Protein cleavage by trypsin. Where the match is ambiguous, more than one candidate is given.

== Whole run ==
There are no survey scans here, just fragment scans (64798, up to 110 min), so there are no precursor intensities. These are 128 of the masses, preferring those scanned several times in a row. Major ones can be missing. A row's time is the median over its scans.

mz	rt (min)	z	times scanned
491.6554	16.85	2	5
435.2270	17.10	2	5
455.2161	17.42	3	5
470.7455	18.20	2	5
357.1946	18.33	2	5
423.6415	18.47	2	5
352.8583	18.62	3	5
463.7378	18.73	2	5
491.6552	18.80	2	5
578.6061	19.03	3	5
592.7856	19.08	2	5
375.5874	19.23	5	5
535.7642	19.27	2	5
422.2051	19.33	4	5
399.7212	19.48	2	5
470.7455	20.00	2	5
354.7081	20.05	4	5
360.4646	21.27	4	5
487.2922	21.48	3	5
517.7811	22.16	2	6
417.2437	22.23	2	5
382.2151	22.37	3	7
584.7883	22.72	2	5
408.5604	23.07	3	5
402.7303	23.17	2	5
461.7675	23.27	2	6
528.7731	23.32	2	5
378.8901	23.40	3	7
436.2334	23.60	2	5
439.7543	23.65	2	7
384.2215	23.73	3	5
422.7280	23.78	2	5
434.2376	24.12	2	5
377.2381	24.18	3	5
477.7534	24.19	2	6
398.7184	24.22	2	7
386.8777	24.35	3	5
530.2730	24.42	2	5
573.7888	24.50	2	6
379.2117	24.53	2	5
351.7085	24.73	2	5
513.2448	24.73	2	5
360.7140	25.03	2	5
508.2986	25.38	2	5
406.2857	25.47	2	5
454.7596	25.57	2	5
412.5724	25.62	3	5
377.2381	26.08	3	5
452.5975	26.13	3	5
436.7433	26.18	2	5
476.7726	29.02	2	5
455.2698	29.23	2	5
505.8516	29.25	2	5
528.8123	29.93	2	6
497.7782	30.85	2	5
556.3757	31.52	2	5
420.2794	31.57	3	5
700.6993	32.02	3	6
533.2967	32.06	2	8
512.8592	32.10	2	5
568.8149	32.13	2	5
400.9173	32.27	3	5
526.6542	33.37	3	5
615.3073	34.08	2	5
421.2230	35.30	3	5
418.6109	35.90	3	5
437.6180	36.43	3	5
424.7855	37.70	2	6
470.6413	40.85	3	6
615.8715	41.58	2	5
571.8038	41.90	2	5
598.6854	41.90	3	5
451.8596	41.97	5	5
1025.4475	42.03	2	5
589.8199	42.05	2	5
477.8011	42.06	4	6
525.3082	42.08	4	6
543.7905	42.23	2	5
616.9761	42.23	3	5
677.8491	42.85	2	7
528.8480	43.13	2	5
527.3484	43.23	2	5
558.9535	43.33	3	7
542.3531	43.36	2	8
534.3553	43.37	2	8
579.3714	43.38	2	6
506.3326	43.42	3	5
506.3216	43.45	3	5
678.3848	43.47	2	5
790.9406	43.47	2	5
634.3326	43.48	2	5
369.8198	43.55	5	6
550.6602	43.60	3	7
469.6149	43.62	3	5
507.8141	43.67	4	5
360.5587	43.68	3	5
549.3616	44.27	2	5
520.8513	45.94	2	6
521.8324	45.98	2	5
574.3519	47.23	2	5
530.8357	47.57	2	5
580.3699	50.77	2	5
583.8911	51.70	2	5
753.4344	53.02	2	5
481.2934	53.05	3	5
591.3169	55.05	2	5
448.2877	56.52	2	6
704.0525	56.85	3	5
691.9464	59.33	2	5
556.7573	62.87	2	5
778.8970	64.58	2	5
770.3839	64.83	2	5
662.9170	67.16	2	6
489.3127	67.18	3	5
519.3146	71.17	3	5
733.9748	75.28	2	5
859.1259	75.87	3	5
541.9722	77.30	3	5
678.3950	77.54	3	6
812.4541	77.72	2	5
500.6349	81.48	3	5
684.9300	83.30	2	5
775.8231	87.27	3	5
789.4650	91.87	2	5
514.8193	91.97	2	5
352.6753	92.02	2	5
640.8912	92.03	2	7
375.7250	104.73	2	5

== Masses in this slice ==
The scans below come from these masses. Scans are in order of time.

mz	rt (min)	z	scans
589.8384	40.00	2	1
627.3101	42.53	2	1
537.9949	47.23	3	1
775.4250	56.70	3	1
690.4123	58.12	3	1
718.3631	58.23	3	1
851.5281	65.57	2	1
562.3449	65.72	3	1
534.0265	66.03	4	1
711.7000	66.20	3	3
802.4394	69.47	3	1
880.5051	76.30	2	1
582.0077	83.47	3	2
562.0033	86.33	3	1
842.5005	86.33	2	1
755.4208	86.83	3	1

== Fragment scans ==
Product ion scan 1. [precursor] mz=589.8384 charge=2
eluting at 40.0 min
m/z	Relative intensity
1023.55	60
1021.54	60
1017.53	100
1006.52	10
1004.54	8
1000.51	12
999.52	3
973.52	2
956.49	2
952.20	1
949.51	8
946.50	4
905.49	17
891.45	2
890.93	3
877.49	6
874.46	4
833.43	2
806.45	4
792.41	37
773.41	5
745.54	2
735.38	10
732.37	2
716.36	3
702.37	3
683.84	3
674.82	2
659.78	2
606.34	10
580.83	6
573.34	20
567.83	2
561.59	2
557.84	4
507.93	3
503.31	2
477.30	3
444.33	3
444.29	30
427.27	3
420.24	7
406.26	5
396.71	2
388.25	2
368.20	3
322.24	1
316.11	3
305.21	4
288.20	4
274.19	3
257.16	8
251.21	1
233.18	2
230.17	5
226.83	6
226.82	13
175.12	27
Match: [TMTpro]-TAEEGIVR, high
Marked peaks:
  175.12 y1
  274.19 y2
  444.29 y4
  573.34 y5
  702.37 y6
  773.41 y7
  406.26 b1
  477.30 b2
  606.34 b3
  735.38 b4
  792.41 b5
  905.49 b6
  257.16 y2-17
  427.27 y4-17
  877.49 a6
  580.83 p-18^2
  316.11 EEG internal
  305.21 cleaved tag

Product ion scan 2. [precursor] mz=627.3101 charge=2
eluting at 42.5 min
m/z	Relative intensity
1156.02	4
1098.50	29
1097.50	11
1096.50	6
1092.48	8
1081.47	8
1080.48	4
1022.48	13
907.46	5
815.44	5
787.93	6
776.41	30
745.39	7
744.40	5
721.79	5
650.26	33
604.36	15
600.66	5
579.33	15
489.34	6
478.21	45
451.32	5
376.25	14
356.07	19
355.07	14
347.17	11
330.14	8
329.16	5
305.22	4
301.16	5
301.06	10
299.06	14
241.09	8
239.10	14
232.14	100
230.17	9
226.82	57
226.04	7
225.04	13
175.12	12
Match: [TMTpro]-ALDGDMN[Deamidated]GR, high
Marked peaks:
  175.12 y1
  232.14 y2
  347.17 y3
  478.21 y4
  650.26 y6
  376.25 b1
  489.34 b2
  604.36 b3
  776.41 b5
  1022.48 b7
  329.16 y3-18
  330.14 y3-17
  305.22 cleaved tag

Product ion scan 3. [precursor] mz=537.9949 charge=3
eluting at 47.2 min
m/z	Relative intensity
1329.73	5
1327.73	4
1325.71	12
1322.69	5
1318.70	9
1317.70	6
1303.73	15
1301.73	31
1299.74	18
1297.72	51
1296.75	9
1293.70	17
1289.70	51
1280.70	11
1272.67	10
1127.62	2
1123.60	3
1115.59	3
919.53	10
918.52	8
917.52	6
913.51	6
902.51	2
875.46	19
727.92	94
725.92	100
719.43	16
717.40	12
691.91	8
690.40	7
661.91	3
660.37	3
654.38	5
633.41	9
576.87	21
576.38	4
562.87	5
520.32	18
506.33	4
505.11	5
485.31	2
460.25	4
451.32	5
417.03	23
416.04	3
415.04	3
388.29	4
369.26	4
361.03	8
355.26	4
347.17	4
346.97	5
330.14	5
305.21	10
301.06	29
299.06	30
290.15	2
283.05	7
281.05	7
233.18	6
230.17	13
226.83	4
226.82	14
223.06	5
Match: [TMTpro]-K[TMTpro]TGGSLLGDR, fairly high
Marked peaks:
  290.15 y2
  347.17 y3
  460.25 y4
  660.37 y6
  875.46 y9
  369.26 b1^2
  520.32 b5^2
  576.87 b6^2
  633.41 b7^2
  661.91 b8^2
  719.43 b9^2
  330.14 y3-17
  305.21 cleaved tag

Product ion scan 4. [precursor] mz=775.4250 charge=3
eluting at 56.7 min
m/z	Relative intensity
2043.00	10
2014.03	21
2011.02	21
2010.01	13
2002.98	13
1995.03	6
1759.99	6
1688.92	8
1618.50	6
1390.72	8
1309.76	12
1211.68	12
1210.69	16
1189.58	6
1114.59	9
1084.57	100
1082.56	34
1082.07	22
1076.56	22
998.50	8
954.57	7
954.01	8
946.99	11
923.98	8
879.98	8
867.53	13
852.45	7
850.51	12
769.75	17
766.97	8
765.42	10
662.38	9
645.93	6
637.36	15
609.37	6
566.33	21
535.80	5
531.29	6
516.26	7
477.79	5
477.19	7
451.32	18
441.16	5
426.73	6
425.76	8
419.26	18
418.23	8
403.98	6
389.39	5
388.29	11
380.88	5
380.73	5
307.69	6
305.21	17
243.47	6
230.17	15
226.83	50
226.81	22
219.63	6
Match: [TMTpro]-NFAQSYVQQSPYRK[TMTpro], high
Marked peaks:
  451.32 y1
  867.53 y4
  954.57 y5
  477.79 y5^2
  1210.69 y7
  1309.76 y8
  879.98 y12^2
  419.26 b1
  566.33 b2
  637.36 b3
  765.42 b4
  852.45 b5
  1114.59 b7
  850.51 y4-17
  425.76 y4-17^2
  998.50 b6-17
  609.37 a3
  769.75 p-17^3
  305.21 cleaved tag

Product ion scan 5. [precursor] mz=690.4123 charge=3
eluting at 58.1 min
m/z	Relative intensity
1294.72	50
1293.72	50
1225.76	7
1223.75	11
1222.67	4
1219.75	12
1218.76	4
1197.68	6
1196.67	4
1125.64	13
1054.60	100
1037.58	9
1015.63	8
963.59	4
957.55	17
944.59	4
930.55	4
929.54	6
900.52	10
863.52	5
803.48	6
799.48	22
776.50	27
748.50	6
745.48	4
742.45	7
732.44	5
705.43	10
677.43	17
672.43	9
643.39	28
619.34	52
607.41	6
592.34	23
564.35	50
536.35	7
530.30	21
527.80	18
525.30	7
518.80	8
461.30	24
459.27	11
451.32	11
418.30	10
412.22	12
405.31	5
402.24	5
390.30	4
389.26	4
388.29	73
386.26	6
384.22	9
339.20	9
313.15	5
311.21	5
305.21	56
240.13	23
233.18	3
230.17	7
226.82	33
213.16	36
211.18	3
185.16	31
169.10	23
Match: VIMK[TMTpro]PAAPGTGVIAGGAVR, high
Marked peaks:
  402.24 y4
  459.27 y5
  530.30 y6
  643.39 y7
  742.45 y8
  799.48 y9
  900.52 y10
  957.55 y11
  1054.60 y12
  527.80 y12^2
  1125.64 y13
  1196.67 y14
  1293.72 y15
  863.52 y16^2
  213.16 b2
  776.50 b4
  944.59 b6
  1015.63 b7
  518.80 y12-18^2
  185.16 a2
  748.50 a4
  169.10 PA internal
  240.13 PAA internal
  313.15 PGTG internal
  412.22 PGTGV internal
  525.30 PGTGVI internal
  536.35 MK[TMTpro]-28 internal
  564.35 MK[TMTpro] internal
  672.43 K[TMTpro]PAA internal
  677.43 IMK[TMTpro] internal
  732.44 MK[TMTpro]PA internal
  305.21 cleaved tag
  1197.68 y14 isotope
  1294.72 y15 isotope

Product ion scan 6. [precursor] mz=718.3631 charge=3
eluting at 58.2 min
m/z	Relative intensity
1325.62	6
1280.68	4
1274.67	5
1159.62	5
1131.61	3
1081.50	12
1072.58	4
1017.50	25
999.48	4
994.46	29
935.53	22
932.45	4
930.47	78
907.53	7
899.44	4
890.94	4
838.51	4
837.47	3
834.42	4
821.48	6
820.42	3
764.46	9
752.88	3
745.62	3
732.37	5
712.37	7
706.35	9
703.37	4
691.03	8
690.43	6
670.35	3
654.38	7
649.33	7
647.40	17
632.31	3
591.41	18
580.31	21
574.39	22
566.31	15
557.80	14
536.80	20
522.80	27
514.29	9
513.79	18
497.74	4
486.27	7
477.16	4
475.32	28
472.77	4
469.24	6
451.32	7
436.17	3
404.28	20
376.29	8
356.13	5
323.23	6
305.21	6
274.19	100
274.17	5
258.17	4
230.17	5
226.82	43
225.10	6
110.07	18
Match: [TMTpro]-VAVW[Trp->Kynurenin]GNHSPTM[Oxidation]YPDVR, fairly high
Marked peaks:
  274.19 y2
  486.27 y4
  649.33 y5
  994.46 y8
  497.74 y8^2
  1081.50 y9
  404.28 b1
  475.32 b2
  574.39 b3
  764.46 b4
  821.48 b5
  935.53 b6
  1072.58 b7
  536.80 b7^2
  1159.62 b8
  580.31 b8^2
  752.88 b11^2
  834.42 b12^2
  469.24 y4-17
  632.31 y5-17
  732.37 y6-64
  930.47 y8-64
  1017.50 y9-64
  1325.62 y12-64
  670.35 b10-18^2
  376.29 a1
  907.53 a6
  712.37 p-18^3
  225.10 HS internal
  110.07 immonium H
  305.21 cleaved tag

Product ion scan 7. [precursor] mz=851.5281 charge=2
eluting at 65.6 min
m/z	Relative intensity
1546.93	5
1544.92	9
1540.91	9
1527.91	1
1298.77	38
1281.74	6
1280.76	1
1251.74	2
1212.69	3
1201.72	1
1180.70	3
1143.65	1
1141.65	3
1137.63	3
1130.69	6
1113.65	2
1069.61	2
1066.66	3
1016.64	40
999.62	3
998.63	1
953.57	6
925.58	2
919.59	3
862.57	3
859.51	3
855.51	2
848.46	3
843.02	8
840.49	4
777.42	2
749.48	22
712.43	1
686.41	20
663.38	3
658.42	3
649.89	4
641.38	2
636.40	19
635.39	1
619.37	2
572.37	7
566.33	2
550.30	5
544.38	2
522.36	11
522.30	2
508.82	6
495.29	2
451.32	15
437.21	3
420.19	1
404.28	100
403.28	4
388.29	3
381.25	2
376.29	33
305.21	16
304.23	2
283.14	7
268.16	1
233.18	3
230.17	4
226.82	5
Match: [TMTpro]-VPANPGILNAK[TMTpro], high
Marked peaks:
  451.32 y1
  522.36 y2
  636.40 y3
  749.48 y4
  862.57 y5
  919.59 y6
  1016.64 y7
  508.82 y7^2
  1130.69 y8
  1201.72 y9
  1298.77 y10
  649.89 y10^2
  404.28 b1
  572.37 b3
  686.41 b4
  840.49 b6
  953.57 b7
  1066.66 b8
  1180.70 b9
  1251.74 b10
  619.37 y3-17
  999.62 y7-17
  1113.65 y8-17
  1281.74 y10-17
  641.38 y10-17^2
  376.29 a1
  544.38 a3
  658.42 a4
  925.58 a7
  843.02 p-17^2
  268.16 PGI internal
  283.14 PAN internal
  381.25 PGIL internal
  437.21 PANPG internal
  495.29 PGILN internal
  550.30 PANPGI internal
  566.33 PGILNA internal
  305.21 cleaved tag

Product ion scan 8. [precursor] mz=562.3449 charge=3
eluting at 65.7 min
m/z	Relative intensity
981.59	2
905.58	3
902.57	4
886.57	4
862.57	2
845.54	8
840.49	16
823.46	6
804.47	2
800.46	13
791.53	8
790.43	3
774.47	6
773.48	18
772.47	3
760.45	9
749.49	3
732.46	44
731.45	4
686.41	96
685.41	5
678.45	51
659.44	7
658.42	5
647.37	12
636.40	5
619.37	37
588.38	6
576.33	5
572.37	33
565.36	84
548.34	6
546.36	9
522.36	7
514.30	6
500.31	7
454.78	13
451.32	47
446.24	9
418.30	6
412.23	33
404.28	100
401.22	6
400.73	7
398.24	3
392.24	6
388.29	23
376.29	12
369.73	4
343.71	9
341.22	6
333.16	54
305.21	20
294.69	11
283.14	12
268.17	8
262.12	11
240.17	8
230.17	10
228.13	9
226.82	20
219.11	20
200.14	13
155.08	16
Match: no confident match

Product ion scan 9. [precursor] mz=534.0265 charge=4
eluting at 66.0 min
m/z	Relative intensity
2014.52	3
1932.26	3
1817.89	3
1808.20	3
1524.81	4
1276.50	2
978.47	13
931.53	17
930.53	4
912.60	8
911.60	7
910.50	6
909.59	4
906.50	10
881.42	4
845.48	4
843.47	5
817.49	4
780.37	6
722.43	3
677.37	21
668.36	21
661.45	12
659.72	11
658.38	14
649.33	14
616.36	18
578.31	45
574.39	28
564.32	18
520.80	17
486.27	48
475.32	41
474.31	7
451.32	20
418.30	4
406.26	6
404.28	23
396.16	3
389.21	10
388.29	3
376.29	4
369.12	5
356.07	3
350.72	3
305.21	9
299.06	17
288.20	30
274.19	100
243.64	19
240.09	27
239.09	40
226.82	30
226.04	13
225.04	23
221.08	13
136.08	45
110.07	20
Relative to scan 6, this peptide measures about 19.99 Da lighter. Shared peaks include that scan's b1, b2, b3, y2, y4 and y5.
Match: [TMTpro]-VAVWGNHSPTMYPDVR, high
Marked peaks:
  274.19 y2
  389.21 y3
  486.27 y4
  243.64 y4^2
  649.33 y5
  780.37 y6
  881.42 y7
  978.47 y8
  404.28 b1
  475.32 b2
  574.39 b3
  817.49 b5
  931.53 b6
  578.31 b8^2
  677.37 b10^2
  668.36 b10-18^2
  376.29 a1
  396.16 GNHS internal
  110.07 immonium H
  136.08 immonium Y
  305.21 cleaved tag

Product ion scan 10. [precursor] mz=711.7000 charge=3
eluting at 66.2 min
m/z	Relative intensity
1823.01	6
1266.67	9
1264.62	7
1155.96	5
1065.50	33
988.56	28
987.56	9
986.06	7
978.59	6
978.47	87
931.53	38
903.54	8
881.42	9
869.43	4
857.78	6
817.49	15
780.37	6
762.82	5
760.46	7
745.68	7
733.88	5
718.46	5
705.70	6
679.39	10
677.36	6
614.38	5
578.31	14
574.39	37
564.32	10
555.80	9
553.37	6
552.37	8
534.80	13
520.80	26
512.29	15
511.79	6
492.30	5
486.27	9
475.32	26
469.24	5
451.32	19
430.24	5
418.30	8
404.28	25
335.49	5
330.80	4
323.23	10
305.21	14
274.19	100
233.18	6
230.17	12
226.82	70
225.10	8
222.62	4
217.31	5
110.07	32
Same neutral mass as scan 9, in a different charge state and at about the same time. Shared peaks include scan 9's b6, b8^2, b10^2, y2, y4, y6, y7 and y8.
Match: [TMTpro]-VAVWGNHSPTMYPDVR, high
Marked peaks:
  274.19 y2
  486.27 y4
  780.37 y6
  881.42 y7
  978.47 y8
  1065.50 y9
  404.28 b1
  475.32 b2
  574.39 b3
  760.46 b4
  817.49 b5
  931.53 b6
  534.80 b7^2
  578.31 b8^2
  677.36 b10^2
  469.24 y4-17
  733.88 b11-18^2
  903.54 a6
  705.70 p-18^3
  225.10 HS internal
  110.07 immonium H
  305.21 cleaved tag

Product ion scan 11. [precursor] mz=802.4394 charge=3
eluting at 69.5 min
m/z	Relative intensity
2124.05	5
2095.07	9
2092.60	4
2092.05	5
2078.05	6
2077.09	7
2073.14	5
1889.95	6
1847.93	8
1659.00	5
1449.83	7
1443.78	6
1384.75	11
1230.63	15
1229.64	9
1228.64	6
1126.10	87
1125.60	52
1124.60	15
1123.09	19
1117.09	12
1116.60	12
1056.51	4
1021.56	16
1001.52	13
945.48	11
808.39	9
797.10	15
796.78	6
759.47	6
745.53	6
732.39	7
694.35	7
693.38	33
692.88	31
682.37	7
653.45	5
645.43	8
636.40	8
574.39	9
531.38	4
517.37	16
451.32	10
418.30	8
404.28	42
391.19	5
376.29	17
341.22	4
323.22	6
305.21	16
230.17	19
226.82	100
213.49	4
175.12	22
Match: [TMTpro]-VLGANFDGSK[TMTpro]NGVFTDR, high
Marked peaks:
  175.12 y1
  391.19 y3
  694.35 y6
  808.39 y7
  1384.75 y10
  692.88 y10^2
  1001.52 y16^2
  404.28 b1
  517.37 b2
  574.39 b3
  645.43 b4
  759.47 b5
  1021.56 b7
  376.29 a1
  305.21 cleaved tag
  693.38 y10^2 isotope

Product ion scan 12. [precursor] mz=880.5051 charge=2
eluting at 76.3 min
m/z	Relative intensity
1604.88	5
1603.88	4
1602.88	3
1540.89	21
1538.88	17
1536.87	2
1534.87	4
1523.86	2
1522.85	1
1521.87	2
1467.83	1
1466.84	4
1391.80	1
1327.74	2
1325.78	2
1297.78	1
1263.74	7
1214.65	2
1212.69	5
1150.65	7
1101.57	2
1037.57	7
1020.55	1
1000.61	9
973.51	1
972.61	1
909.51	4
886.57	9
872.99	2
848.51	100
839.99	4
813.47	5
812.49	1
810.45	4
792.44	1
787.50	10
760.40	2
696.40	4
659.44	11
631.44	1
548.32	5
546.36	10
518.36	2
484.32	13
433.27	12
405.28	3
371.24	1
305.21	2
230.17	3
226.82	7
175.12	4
Match: [TMTpro]-QLIQVNPDILM[Oxidation]R, high
Marked peaks:
  175.12 y1
  548.32 y4
  760.40 y6
  973.51 y8
  1101.57 y9
  1214.65 y10
  1327.74 y11
  433.27 b1
  546.36 b2
  659.44 b3
  787.50 b4
  886.57 b5
  1000.61 b6
  1212.69 b8
  1325.78 b9
  371.24 y3-64
  484.32 y4-64
  696.40 y6-64
  810.45 y7-64
  909.51 y8-64
  1037.57 y9-64
  1150.65 y10-64
  1263.74 y11-64
  405.28 a1
  518.36 a2
  631.44 a3
  972.61 a6
  1297.78 a9
  848.51 p-64^2
  305.21 cleaved tag

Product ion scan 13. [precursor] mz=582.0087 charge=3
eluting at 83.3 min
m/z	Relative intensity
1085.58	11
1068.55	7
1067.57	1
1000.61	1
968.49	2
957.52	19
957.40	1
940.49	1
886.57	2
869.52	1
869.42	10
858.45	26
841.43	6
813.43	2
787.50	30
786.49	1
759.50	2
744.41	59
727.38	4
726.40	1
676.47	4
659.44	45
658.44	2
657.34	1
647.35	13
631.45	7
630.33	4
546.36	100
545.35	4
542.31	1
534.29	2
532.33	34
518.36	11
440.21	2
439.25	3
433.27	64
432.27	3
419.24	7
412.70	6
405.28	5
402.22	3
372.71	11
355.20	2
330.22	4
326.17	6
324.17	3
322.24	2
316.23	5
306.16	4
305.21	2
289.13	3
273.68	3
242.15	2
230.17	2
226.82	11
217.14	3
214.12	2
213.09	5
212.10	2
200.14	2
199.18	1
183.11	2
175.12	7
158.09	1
Against scan 12, this peptide measures about 15.99 Da lighter. Shared peaks include that scan's b1, b2, b3, b4, b5, b6 and y1. Shifted by that mass: that scan's y4 to 532.33, y6 to 744.41, y8 to 957.52, y9 to 1085.58.
Match: [TMTpro]-QLIQVNPDILMR, high
Marked peaks:
  175.12 y1
  306.16 y2
  419.24 y3
  532.33 y4
  647.35 y5
  744.41 y6
  372.71 y6^2
  858.45 y7
  957.52 y8
  1085.58 y9
  433.27 b1
  546.36 b2
  659.44 b3
  787.50 b4
  886.57 b5
  1000.61 b6
  158.09 y1-17
  289.13 y2-17
  402.22 y3-17
  630.33 y5-17
  726.40 y6-18
  727.38 y6-17
  841.43 y7-17
  940.49 y8-17
  1067.57 y9-18
  1068.55 y9-17
  534.29 y9-18^2
  405.28 a1
  518.36 a2
  631.45 a3
  759.50 a4
  212.10 NP internal
  213.09 PD internal
  214.12 VN internal
  242.15 IQ internal
  326.17 PDI internal
  439.25 PDIL internal
  440.21 NPDI internal
  305.21 cleaved tag

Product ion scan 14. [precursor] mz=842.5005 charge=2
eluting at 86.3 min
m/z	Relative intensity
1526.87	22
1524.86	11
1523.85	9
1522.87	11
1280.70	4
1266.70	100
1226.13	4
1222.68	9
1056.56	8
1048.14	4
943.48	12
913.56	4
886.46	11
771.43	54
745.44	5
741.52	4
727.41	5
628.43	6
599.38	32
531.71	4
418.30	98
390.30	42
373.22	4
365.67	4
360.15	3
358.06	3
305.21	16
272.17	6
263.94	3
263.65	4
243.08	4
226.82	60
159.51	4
Match: [TMTpro]-IPILGN[Deamidated]GDILTPR, fairly high; else [TMTpro]-LPILGN[Deamidated]GDILTPR, very low
Leucine and isoleucine cannot be told apart here.
Marked peaks (best match):
  272.17 y2
  373.22 y3
  599.38 y5
  771.43 y7
  886.46 y8
  943.48 y9
  1056.56 y10
  1266.70 y12
  418.30 b1
  628.43 b3
  741.52 b4
  913.56 b6
  390.30 a1
  305.21 cleaved tag

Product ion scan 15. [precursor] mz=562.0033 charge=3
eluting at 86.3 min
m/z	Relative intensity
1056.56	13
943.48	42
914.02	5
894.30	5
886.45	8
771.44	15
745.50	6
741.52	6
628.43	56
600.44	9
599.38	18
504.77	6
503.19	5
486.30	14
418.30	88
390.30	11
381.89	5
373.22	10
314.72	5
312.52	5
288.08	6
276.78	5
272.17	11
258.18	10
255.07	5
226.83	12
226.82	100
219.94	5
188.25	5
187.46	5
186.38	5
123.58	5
The same neutral mass as scan 14, at another charge and at about the same time. Recurring here: scan 14's b4, y2, y3, y5, y7, y8, y9 and y10.
Match: [TMTpro]-IPILGN[Deamidated]GDILTPR, fairly high; else [TMTpro]-LPILGN[Deamidated]GDILTPR, very low
Leucine and isoleucine cannot be told apart here.
Marked peaks (best match):
  272.17 y2
  373.22 y3
  486.30 y4
  599.38 y5
  771.44 y7
  886.45 y8
  943.48 y9
  1056.56 y10
  418.30 b1
  628.43 b3
  741.52 b4
  390.30 a1
  600.44 a3
  288.08 N[Deamidated]GD internal

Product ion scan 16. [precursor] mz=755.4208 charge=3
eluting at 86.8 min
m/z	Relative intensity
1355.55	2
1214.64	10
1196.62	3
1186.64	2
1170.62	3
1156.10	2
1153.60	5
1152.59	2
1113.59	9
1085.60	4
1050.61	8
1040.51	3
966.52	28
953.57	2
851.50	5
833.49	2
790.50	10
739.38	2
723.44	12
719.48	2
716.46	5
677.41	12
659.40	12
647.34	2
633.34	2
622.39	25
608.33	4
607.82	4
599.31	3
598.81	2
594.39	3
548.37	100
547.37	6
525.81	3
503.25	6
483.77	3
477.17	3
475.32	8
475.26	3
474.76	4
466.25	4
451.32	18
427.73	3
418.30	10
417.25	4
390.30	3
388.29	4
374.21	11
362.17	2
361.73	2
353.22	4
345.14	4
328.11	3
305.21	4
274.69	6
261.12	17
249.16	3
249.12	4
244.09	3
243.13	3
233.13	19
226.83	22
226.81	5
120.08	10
Match: [TMTpro]-LGFTQDFTPYLEPK[TMTpro], high
Marked peaks:
  451.32 y1
  548.37 y2
  274.69 y2^2
  677.41 y3
  790.50 y4
  1050.61 y6
  525.81 y6^2
  418.30 b1
  475.32 b2
  622.39 b3
  723.44 b4
  851.50 b5
  966.52 b6
  1113.59 b7
  1214.64 b8
  659.40 y3-18
  833.49 b5-18
  1196.62 b8-18
  390.30 a1
  594.39 a3
  1085.60 a7
  1186.64 a8
  233.13 PY-28 internal
  243.13 LE internal
  244.09 QD internal
  249.12 FT internal
  261.12 PY internal
  345.14 TQD internal
  362.17 TPY internal
  374.21 PYL internal
  475.26 TPYL internal
  503.25 PYLE internal
  120.08 immonium F
  305.21 cleaved tag

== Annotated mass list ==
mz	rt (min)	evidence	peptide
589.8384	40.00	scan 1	[TMTpro]-TAEEGIVR
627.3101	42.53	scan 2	[TMTpro]-ALDGDMN[Deamidated]GR
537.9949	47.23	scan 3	[TMTpro]-K[TMTpro]TGGSLLGDR
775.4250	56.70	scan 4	[TMTpro]-NFAQSYVQQSPYRK[TMTpro]
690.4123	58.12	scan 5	VIMK[TMTpro]PAAPGTGVIAGGAVR
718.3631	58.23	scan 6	[TMTpro]-VAVW[Trp->Kynurenin]GNHSPTM[Oxidation]YPDVR
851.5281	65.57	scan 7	[TMTpro]-VPANPGILNAK[TMTpro]
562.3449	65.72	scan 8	unknown
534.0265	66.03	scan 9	[TMTpro]-VAVWGNHSPTMYPDVR
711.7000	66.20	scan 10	[TMTpro]-VAVWGNHSPTMYPDVR
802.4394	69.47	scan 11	[TMTpro]-VLGANFDGSK[TMTpro]NGVFTDR
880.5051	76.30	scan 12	[TMTpro]-QLIQVNPDILM[Oxidation]R
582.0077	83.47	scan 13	[TMTpro]-QLIQVNPDILMR
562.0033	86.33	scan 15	[TMTpro]-IPILGN[Deamidated]GDILTPR
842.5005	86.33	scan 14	[TMTpro]-IPILGN[Deamidated]GDILTPR
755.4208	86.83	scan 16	[TMTpro]-LGFTQDFTPYLEPK[TMTpro]